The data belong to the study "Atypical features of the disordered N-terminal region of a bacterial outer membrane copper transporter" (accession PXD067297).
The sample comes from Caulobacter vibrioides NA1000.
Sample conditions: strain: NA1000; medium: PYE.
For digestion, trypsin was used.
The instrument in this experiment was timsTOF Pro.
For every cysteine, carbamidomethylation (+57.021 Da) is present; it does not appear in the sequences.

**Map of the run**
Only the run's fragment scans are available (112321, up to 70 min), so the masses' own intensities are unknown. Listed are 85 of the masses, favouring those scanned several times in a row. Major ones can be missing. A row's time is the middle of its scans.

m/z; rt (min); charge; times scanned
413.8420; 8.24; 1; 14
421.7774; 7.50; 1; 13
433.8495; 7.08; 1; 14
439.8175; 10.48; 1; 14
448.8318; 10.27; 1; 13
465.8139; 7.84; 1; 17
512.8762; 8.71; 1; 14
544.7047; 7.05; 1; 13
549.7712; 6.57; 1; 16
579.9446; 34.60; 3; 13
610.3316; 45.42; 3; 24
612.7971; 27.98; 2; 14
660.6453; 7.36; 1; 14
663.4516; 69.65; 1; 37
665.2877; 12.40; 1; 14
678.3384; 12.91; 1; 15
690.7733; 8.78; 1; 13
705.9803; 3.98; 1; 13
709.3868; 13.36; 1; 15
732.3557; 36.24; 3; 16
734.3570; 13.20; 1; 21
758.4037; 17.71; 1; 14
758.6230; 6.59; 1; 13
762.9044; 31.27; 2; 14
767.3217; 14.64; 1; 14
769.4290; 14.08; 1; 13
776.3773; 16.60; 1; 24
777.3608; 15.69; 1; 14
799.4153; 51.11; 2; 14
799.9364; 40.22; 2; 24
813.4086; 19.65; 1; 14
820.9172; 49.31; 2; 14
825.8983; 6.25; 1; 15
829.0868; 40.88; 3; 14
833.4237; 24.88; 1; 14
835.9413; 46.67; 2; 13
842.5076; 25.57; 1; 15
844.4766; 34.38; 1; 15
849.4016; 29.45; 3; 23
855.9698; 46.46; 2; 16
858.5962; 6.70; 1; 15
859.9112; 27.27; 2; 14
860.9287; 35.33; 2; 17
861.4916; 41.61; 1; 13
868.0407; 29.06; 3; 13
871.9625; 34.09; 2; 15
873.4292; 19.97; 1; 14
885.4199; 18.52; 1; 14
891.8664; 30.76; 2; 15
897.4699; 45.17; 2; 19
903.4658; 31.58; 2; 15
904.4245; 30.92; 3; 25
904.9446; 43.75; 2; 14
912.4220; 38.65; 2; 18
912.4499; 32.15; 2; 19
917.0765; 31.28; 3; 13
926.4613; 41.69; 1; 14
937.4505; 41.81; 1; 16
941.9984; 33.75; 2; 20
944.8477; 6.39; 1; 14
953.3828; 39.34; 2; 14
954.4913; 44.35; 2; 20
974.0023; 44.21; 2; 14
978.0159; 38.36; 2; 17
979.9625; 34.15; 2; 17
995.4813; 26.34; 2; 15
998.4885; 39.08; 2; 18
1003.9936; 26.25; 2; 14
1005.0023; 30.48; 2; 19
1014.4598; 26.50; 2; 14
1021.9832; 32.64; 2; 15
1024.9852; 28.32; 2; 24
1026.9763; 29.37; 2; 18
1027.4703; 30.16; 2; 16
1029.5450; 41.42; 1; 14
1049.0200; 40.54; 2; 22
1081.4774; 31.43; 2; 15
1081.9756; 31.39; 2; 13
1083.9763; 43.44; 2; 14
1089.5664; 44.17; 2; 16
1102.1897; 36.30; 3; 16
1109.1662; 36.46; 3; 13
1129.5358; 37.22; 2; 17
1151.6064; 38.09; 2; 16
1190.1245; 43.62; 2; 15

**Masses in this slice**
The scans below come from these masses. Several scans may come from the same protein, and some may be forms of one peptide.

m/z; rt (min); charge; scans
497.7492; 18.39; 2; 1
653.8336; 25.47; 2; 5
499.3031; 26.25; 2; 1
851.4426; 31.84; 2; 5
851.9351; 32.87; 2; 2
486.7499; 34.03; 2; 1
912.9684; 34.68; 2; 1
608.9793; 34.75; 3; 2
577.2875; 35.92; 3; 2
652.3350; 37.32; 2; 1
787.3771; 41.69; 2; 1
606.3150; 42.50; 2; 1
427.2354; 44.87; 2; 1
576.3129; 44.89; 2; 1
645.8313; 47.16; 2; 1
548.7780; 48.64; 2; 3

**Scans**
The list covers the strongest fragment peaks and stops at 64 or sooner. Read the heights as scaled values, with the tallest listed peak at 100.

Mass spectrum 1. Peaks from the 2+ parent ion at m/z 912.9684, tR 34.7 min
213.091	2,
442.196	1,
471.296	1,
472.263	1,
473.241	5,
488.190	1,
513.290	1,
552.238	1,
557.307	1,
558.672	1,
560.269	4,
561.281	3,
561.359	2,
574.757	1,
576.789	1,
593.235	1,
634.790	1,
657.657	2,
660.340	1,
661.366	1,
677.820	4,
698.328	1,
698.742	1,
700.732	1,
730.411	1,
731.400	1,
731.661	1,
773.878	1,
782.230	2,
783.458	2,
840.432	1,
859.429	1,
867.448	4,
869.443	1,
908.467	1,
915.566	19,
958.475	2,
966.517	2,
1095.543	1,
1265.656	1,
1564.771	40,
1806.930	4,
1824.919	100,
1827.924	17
Labelled peaks: y5 = 473.241, y6 = 560.269, y9 = 867.448, y10 = 966.517, y12 2+ = 576.789, y14 2+ = 677.820, y16 = 1564.771, b4 = 471.296, b8 = 859.429, b9 = 958.475, b10 = 1095.543, b12 = 1265.656, y16-H2O 2+ = 773.878, prec = 1824.919
Best candidate: FLPLSDDAVHAVSGPSGR
P(correct): 80%
Other candidates: -
Protein: PhoH-like protein (phoH, A0A0H3C556), if the peptide is right

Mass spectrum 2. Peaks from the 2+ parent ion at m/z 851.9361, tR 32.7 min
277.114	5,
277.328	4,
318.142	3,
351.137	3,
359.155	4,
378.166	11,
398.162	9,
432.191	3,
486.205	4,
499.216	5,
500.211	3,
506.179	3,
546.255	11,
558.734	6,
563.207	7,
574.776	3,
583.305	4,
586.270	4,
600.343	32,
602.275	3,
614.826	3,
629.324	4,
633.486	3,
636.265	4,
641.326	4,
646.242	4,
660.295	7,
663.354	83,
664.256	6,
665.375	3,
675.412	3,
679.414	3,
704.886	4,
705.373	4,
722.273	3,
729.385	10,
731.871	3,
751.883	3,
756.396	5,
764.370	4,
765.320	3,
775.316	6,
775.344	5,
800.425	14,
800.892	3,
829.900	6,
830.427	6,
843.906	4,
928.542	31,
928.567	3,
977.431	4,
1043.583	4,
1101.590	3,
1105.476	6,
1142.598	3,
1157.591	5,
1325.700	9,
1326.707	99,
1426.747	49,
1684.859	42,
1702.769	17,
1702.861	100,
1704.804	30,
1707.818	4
Labelled peaks: y6 = 675.412, y9 = 928.542, y10 = 1043.583, y13 2+ = 614.826, y14 = 1325.700, y14 2+ = 663.354, y15 = 1426.747, b2 = 277.114, b3 = 378.166, b5 = 546.255, b7 = 660.295, b8 = 775.316, y15-H2O 2+ = 704.886, y15-NH3 2+ = 705.373, prec = 1702.861, PAGGD internal = 398.162
Best candidate: FQ[+0.9840]TPAGGDPGVTLTNVK
P(correct): 70%
Other candidates: -
Protein: Protein-export membrane protein SecF (secF, A0A0H3C9F6), if the peptide is right

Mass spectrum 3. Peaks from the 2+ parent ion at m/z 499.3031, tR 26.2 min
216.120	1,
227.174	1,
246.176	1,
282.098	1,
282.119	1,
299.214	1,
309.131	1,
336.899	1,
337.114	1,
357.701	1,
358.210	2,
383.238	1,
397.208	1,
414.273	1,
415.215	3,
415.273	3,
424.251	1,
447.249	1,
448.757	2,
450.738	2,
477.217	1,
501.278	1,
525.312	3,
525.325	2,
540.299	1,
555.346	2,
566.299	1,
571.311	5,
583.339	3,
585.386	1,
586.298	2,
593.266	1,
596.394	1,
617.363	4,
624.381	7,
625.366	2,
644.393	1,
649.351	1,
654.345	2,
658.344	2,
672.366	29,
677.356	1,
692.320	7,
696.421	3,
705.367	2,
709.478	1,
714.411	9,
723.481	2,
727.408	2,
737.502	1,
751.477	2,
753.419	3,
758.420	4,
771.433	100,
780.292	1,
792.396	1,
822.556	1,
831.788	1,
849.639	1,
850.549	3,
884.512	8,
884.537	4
Labelled peaks: y4 = 415.215, y5 = 571.311, y6 = 672.366, y7 = 771.433, y8 = 884.512, b2 = 227.174, b7 = 751.477, b8 = 850.549, y4-H2O = 397.208, y6-H2O = 654.345, y7-H2O = 753.419, a7 = 723.481
Best candidate: LIVTRPAVE
P(correct): 99%
Other candidates: -
Protein: PhoH-like protein (phoH, A0A0H3C556)

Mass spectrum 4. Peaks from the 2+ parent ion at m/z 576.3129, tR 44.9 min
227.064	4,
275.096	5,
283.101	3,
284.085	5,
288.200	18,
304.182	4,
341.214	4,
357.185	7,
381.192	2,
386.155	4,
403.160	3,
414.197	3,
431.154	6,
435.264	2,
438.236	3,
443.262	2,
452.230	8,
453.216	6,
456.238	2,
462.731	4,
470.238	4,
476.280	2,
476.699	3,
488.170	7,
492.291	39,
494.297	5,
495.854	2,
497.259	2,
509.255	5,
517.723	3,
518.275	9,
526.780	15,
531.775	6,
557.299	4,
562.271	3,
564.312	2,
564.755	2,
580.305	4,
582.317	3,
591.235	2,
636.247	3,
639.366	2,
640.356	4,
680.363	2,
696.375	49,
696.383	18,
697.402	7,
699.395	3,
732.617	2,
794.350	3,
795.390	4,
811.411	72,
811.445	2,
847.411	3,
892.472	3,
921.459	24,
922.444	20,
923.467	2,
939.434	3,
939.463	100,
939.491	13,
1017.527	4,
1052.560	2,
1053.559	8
Labelled peaks: y2 = 288.200, y3 = 435.264, y4 = 492.291, y5 = 639.366, y6 = 696.383, y7 = 811.411, y8 = 939.463, y8 2+ = 470.238, y9 = 1052.560, y9 2+ = 526.780, b3 = 341.214, b4 = 456.238, y8-H2O = 921.459, y8-NH3 = 922.444, y9-NH3 2+ = 518.275, b4-H2O = 438.236, b8-NH3 = 847.411, LQDG internal = 414.197
Best candidate: VLQDGFGFLR
P(correct): 99%
Other candidates: -
Protein: Transcription termination factor Rho (rho, A0A0H3CG88)

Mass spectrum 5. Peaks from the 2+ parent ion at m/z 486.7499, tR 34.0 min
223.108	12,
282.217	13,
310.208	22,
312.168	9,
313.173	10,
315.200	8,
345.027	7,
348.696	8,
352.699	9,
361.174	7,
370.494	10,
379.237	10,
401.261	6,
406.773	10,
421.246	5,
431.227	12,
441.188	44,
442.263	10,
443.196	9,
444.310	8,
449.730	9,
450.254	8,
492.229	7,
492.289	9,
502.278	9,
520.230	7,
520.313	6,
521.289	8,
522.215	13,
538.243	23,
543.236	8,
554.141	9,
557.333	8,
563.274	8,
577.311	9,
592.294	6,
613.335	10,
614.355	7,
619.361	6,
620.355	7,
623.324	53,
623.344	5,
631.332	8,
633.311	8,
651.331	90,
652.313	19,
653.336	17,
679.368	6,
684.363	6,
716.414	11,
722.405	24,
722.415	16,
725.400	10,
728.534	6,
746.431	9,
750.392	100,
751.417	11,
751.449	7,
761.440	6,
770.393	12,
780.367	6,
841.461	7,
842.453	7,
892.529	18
Labelled peaks: y2 = 223.108, y8 = 841.461, b4 = 441.188, b5 = 538.243, b6 = 651.331, b7 = 750.392, b5-H2O = 520.230, b6-H2O = 633.311, a7 = 722.405
Best candidate: MATHPLVFG
P(correct): 95%
Other candidates: -
Protein: PhoH-like protein (phoH, A0A0H3C556)

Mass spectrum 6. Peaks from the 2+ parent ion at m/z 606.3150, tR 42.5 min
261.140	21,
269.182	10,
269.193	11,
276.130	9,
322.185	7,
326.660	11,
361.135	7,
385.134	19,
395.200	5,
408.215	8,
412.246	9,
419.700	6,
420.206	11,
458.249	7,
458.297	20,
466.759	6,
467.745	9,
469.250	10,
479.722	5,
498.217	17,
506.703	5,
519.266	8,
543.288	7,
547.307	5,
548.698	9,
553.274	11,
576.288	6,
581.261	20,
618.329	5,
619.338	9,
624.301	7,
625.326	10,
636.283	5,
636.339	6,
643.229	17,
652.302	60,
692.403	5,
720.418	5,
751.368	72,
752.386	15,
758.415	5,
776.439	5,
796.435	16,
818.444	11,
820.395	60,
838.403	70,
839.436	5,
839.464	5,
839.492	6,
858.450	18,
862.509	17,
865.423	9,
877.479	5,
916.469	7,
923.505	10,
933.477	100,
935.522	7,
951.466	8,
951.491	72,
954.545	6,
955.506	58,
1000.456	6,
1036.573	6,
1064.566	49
Labelled peaks: y2 = 261.140, y8 = 839.464, b6 = 581.261, b7 = 652.302, b7 2+ = 326.660, b8 = 751.368, b9 = 838.403, b9 2+ = 419.700, b10 = 951.491, b11 = 1064.566, b9-H2O = 820.395, b10-H2O = 933.477, a6 = 553.274, a11 = 1036.573, LAH internal = 322.185, HAVS internal = 395.200
Best candidate: DSGLAHAVSILE
P(correct): 99%
Other candidates: -
Protein: PhoH-like protein (phoH, A0A0H3C556)

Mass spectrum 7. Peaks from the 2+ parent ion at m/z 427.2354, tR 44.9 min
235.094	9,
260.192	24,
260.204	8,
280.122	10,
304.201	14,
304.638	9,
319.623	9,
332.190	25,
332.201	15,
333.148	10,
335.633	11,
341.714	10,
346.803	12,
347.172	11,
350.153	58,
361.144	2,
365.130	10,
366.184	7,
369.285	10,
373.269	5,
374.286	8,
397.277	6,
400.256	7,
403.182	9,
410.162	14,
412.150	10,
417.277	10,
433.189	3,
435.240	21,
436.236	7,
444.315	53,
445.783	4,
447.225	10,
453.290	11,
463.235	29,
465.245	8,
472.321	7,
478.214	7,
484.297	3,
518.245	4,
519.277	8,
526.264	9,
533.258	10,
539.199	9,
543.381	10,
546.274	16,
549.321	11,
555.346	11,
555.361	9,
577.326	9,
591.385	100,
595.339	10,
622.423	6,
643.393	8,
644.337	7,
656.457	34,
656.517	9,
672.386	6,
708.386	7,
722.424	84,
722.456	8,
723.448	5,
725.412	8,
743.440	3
Labelled peaks: y2 = 260.192, y4 = 444.315, y5 = 591.385, y6 = 722.424, a2 = 235.094, MFA internal = 350.153, MFAI internal = 463.235
Best candidate: MMFAILK
P(correct): 95%
Other candidates: -
Protein: Transcription termination factor Rho (rho, A0A0H3CG88)

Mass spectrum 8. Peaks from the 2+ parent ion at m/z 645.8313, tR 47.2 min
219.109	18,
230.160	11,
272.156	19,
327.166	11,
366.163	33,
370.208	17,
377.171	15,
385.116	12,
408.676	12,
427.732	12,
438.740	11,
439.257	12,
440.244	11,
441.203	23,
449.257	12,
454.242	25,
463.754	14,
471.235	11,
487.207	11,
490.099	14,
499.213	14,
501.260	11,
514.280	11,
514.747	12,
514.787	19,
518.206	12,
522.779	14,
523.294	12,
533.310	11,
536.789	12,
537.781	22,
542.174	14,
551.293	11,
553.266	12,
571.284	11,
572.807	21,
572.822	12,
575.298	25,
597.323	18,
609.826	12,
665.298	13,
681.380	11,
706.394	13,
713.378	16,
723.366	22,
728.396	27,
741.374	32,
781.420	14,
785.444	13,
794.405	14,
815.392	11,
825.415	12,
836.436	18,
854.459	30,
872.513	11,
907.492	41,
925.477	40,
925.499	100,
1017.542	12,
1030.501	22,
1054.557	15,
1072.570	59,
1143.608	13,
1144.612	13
Labelled peaks: y3 = 366.163, b7 = 741.374, b8 = 854.459, b8 2+ = 427.732, b9 = 925.499, b10 = 1072.570, b10 2+ = 536.789, b11 = 1143.608, y11-NH3 2+ = 572.807, b3-H2O = 327.166, b7-H2O = 723.366, b8-H2O = 836.436, b9-H2O = 907.492, b9-H2O 2+ = 454.242, b10-H2O = 1054.557, a7 = 713.378, b11 isotope = 1144.612
Best candidate: EKSPADLLAFAE
P(correct): 75%
Other candidates: -
Protein: Transcription termination factor Rho (rho, A0A0H3CG88), if the peptide is right

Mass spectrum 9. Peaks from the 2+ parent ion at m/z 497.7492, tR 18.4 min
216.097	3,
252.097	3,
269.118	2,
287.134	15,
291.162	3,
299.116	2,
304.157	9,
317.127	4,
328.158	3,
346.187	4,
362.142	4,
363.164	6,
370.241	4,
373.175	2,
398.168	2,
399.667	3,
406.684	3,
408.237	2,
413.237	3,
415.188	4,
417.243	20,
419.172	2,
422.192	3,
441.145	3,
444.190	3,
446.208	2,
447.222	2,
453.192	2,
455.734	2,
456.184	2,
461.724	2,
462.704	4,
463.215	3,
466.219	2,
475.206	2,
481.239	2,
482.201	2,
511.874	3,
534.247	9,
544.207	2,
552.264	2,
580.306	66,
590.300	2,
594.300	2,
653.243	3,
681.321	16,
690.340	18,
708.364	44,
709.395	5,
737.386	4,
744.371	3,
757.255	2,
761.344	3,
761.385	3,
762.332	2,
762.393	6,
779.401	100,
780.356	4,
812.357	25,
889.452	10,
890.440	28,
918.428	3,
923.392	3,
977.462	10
Labelled peaks: y2 = 304.157, y3 = 417.243, y4 = 580.306, y5 = 708.364, y6 = 779.401, b2 = 216.097, b3 = 287.134, b4 = 415.188, y6-H2O = 761.385, y7-H2O = 889.452, y7-NH3 = 890.440, b4-NH3 = 398.168, QAQ internal = 328.158, AQY internal = 363.164
Best candidate: SQAQYLER
P(correct): 99%
Other candidates: -
Protein: PhoH-like protein (phoH, A0A0H3C556)

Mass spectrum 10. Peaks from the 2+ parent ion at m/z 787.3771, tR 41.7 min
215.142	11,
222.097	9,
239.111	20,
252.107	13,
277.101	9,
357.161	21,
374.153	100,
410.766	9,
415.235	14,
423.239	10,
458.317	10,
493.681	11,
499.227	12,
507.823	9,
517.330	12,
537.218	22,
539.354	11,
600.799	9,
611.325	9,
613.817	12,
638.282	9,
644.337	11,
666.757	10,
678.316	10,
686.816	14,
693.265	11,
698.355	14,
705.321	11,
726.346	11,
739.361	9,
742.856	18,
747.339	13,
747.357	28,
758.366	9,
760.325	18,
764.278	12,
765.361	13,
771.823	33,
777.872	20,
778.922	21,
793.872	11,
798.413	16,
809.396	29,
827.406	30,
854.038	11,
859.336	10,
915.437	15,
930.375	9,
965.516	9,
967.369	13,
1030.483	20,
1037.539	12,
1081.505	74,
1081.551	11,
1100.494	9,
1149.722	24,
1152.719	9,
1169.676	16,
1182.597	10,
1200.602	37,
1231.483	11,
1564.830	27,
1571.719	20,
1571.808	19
Labelled peaks: y2 = 277.101, y3 = 374.153, y4 = 537.218, y6 = 747.357, b4 = 499.227, b6 = 726.346, b7 = 827.406, b9 = 1037.539, b10 = 1200.602, b10 2+ = 600.799, b7-H2O = 809.396, b10-H2O = 1182.597, a6 = 698.355
Best candidate: VHFDNLTPLYPEE
P(correct): 99%
Other candidates: -
Protein: Transcription termination factor Rho (rho, A0A0H3CG88)

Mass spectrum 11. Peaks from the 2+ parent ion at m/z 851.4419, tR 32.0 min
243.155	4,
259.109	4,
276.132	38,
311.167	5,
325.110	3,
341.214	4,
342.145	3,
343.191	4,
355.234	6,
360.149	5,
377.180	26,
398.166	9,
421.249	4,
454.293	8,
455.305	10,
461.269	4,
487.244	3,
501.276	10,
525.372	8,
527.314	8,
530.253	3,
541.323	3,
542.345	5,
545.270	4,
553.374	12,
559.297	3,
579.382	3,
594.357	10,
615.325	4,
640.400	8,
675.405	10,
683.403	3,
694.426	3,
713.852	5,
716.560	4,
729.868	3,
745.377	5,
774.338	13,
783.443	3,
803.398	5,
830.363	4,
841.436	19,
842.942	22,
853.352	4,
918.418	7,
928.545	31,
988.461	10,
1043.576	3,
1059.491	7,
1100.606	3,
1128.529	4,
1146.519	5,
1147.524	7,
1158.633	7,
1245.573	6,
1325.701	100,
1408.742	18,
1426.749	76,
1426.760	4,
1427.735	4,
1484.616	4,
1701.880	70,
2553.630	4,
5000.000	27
Labelled peaks: y4 = 461.269, y6 = 675.405, y9 = 928.545, y10 = 1043.576, y14 = 1325.701, y15 = 1426.749, b2 = 276.132, b3 = 377.180, b5 = 545.270, b8 = 774.338, b12 = 1128.529, y3-NH3 = 343.191, y15-H2O = 1408.742, b2-NH3 = 259.109, b3-NH3 = 360.149, prec = 1701.880, PAGGD internal = 398.166
Best candidate: FQTPAGGDPGVTLTNVK
P(correct): 99%
Other candidates: -
Protein: Protein-export membrane protein SecF (secF, A0A0H3C9F6)

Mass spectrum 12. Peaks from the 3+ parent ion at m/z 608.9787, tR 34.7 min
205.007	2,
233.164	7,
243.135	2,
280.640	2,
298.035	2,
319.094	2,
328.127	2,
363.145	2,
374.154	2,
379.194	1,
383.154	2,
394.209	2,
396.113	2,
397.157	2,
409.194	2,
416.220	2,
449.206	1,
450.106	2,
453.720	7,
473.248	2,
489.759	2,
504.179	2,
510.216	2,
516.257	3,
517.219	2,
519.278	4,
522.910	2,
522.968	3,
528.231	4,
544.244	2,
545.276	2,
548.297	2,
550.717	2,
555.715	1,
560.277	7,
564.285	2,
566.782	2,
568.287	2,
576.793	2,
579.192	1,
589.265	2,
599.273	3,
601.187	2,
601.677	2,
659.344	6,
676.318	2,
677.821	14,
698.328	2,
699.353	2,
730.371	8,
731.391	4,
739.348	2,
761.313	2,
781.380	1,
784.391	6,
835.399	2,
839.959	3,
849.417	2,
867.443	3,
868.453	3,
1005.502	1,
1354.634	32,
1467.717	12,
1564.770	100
Labelled peaks: y4 = 416.220, y5 = 473.248, y6 = 560.277, y6 2+ = 280.640, y7 = 659.344, y9 = 867.443, y11 2+ = 519.278, y12 2+ = 576.793, y14 = 1354.634, y14 2+ = 677.821, y15 = 1467.717, y16 = 1564.770, a2 = 233.164, PLSDD internal = 528.231
Best candidate: FLPLSDDAVHAVSGPSGR
P(correct): 99%
Other candidates: -
Protein: PhoH-like protein (phoH, A0A0H3C556)

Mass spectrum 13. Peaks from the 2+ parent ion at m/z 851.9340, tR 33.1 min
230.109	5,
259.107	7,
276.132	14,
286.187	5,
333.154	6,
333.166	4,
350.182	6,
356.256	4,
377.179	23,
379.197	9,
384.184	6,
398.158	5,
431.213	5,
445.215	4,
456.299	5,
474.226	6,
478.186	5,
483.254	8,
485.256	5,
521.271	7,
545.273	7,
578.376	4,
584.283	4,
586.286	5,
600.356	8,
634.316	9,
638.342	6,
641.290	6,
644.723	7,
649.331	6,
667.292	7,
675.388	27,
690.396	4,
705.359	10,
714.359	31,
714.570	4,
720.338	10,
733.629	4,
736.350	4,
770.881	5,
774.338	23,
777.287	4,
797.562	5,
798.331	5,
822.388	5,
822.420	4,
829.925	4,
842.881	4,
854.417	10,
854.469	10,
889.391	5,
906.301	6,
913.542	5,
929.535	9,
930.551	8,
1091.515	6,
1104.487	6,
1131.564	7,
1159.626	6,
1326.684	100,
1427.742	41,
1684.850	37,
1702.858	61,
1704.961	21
Labelled peaks: y9 = 929.535, y14 = 1326.684, y15 = 1427.742, y15 2+ = 714.359, b2 = 276.132, b3 = 377.179, b4 = 474.226, b5 = 545.273, b8 = 774.338, y15-H2O 2+ = 705.359, b2-NH3 = 259.107, b6-H2O = 584.283, prec = 1702.858, TLTN[+0.9840] internal = 431.213
Best candidate: FQTPAGGDPGVTLTN[+0.9840]VK
P(correct): 25%
Other candidates: -
Protein: Protein-export membrane protein SecF (secF, A0A0H3C9F6), if the peptide is right

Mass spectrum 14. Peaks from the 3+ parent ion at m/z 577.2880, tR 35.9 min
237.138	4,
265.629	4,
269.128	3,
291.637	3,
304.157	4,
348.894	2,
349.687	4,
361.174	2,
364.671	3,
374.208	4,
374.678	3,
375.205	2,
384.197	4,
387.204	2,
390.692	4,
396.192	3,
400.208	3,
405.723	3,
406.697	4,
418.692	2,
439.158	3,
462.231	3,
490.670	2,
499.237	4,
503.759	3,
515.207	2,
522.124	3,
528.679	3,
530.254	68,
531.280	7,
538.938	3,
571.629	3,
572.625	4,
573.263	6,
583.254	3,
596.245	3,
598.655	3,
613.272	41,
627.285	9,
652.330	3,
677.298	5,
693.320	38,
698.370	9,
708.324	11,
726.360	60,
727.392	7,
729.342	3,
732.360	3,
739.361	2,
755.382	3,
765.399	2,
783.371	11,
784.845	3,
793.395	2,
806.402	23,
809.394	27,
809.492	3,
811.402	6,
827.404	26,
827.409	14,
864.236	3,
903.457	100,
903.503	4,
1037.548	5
Against scan 10, the neutral mass is about 156.10 Da heavier. Shared peaks include that scan's b4, b6, b7 and b9. Shifted by that mass: scan 10's y3 to 530.254 (y4 here), y4 to 693.320 (y5 here), y6 to 903.457 (y7 here).
Labelled peaks: y2 = 304.157, y4 = 530.254, y4 2+ = 265.629, y5 = 693.320, y6 = 806.402, y7 = 903.457, b2 = 237.138, b3 = 384.197, b4 = 499.237, b5 = 613.272, b6 = 726.360, b7 = 827.404, b9 = 1037.548, b5-NH3 = 596.245, b7-H2O = 809.394, PLY internal = 374.208, PLYPEE internal = 729.342
Best candidate: VHFDNLTPLYPEER
P(correct): 99%
Other candidates: -
Protein: Transcription termination factor Rho (rho, A0A0H3CG88)

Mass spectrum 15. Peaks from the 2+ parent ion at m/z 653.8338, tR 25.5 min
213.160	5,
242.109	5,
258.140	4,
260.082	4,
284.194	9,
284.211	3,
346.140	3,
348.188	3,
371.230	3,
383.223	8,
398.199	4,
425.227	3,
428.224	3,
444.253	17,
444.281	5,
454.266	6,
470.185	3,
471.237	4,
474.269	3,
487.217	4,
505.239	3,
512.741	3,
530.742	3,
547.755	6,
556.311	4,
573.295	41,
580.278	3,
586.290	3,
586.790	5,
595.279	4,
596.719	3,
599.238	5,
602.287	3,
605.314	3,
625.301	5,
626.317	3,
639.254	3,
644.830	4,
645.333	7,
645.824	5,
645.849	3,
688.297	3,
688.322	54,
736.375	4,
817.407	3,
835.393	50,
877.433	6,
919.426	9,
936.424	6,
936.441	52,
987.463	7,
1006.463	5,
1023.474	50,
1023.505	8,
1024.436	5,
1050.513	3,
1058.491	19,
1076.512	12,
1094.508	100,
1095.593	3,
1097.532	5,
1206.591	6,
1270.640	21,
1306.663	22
Labelled peaks: y4 = 444.253, y5 = 573.295, y6 = 688.322, y7 = 835.393, y8 = 936.441, y9 = 1023.474, y10 = 1094.508, y10 2+ = 547.755, b2 = 213.160, b3 = 284.194, b4 = 371.230, y8-NH3 = 919.426, y9-NH3 = 1006.463, y10-H2O = 1076.512, b5-H2O = 454.266, prec-H2O 2+ = 644.830, prec-NH3 2+ = 645.333, prec = 1306.663
Best candidate: VIASTFDEPATR
P(correct): 99%
Other candidates: -
Protein: Transcription termination factor Rho (rho, A0A0H3CG88)

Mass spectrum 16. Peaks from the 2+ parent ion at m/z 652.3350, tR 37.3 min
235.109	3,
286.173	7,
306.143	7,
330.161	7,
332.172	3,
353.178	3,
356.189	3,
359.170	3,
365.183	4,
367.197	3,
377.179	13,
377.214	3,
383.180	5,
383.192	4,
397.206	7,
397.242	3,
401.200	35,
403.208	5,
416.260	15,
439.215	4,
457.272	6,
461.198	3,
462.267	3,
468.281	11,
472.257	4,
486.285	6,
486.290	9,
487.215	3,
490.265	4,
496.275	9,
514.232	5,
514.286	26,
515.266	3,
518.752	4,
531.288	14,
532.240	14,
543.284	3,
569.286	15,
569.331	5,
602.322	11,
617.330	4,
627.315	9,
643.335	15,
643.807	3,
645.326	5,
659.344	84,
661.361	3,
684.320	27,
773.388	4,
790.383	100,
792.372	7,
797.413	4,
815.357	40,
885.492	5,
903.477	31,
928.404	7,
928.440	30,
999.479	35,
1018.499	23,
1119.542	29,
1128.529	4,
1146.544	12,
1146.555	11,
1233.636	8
Labelled peaks: y3 = 416.260, y4 = 531.288, y5 = 602.322, y6 = 659.344, y7 = 790.383, y8 = 903.477, y9 = 1018.499, y10 = 1119.542, b3 = 286.173, b4 = 401.200, b5 = 514.286, b6 = 645.326, b8 = 773.388, b4-H2O = 383.192, b5-H2O = 496.275, b6-H2O = 627.315, a5 = 486.290, a6 = 617.330, prec-H2O 2+ = 643.335
Best candidate: ALTDIMGADQLR
P(correct): 99%
Other candidates: -
Protein: PhoH-like protein (phoH, A0A0H3C556)

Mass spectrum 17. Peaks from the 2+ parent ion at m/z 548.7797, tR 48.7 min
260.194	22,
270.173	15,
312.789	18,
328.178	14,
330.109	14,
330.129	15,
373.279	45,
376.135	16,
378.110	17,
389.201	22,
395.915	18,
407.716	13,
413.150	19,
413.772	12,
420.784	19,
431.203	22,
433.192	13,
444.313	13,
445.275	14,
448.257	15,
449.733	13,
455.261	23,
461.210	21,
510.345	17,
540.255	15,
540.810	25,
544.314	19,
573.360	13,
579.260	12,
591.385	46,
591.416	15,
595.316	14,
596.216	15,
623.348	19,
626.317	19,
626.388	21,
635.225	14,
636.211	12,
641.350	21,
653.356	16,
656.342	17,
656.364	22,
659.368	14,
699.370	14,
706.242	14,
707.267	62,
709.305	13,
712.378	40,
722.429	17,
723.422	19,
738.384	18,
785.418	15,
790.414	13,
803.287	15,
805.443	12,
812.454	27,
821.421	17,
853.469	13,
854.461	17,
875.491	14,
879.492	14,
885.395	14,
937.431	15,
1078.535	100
Against scan 7, the neutral mass is about 243.09 Da heavier. The peaks in common include that scan's y2, y4, y5 and y6.
Labelled peaks: y2 = 260.194, y3 = 373.279, y4 = 444.313, y5 = 591.385, y6 = 722.429, y7 = 853.469, b5-H2O = 635.225, b5-NH3 = 636.211, b6-NH3 = 707.267
Best candidate: QDMMFAILK
P(correct): 99%
Other candidates: -
Protein: Transcription termination factor Rho (rho, A0A0H3CG88)

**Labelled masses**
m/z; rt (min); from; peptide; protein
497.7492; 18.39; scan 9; SQAQYLER; phoH
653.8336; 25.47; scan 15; VIASTFDEPATR; rho
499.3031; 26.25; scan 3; LIVTRPAVE; phoH
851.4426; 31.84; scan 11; FQTPAGGDPGVTLTNVK; secF
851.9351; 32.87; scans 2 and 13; FQ[+0.9840]TPAGGDPGVTLTNVK (uncertain); secF, if the peptide is right
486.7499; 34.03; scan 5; MATHPLVFG; phoH
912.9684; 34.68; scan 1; FLPLSDDAVHAVSGPSGR (uncertain); phoH, if the peptide is right
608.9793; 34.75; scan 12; FLPLSDDAVHAVSGPSGR; phoH
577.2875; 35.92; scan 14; VHFDNLTPLYPEER; rho
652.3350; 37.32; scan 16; ALTDIMGADQLR; phoH
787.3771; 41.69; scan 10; VHFDNLTPLYPEE; rho
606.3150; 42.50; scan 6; DSGLAHAVSILE; phoH
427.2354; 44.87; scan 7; MMFAILK; rho
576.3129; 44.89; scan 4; VLQDGFGFLR; rho
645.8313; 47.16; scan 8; EKSPADLLAFAE (uncertain); rho, if the peptide is right
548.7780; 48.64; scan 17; QDMMFAILK; rho

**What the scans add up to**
- Scans 3, 5, 6, 9, 12 and 16: 6 peptides of PhoH-like protein (phoH, A0A0H3C556). These scans cover residues 7-24, 108-124, 152-160, 186-197 and 265-276 of its 314 residues. Scan 1 may belong here too.
- Scans 4, 7, 10, 14, 15 and 17: 6 peptides of Transcription termination factor Rho (rho, A0A0H3CG88). These scans cover residues 91-99, 116-125, 190-203 and 286-297 of its 477 residues. Scan 8 may belong here too.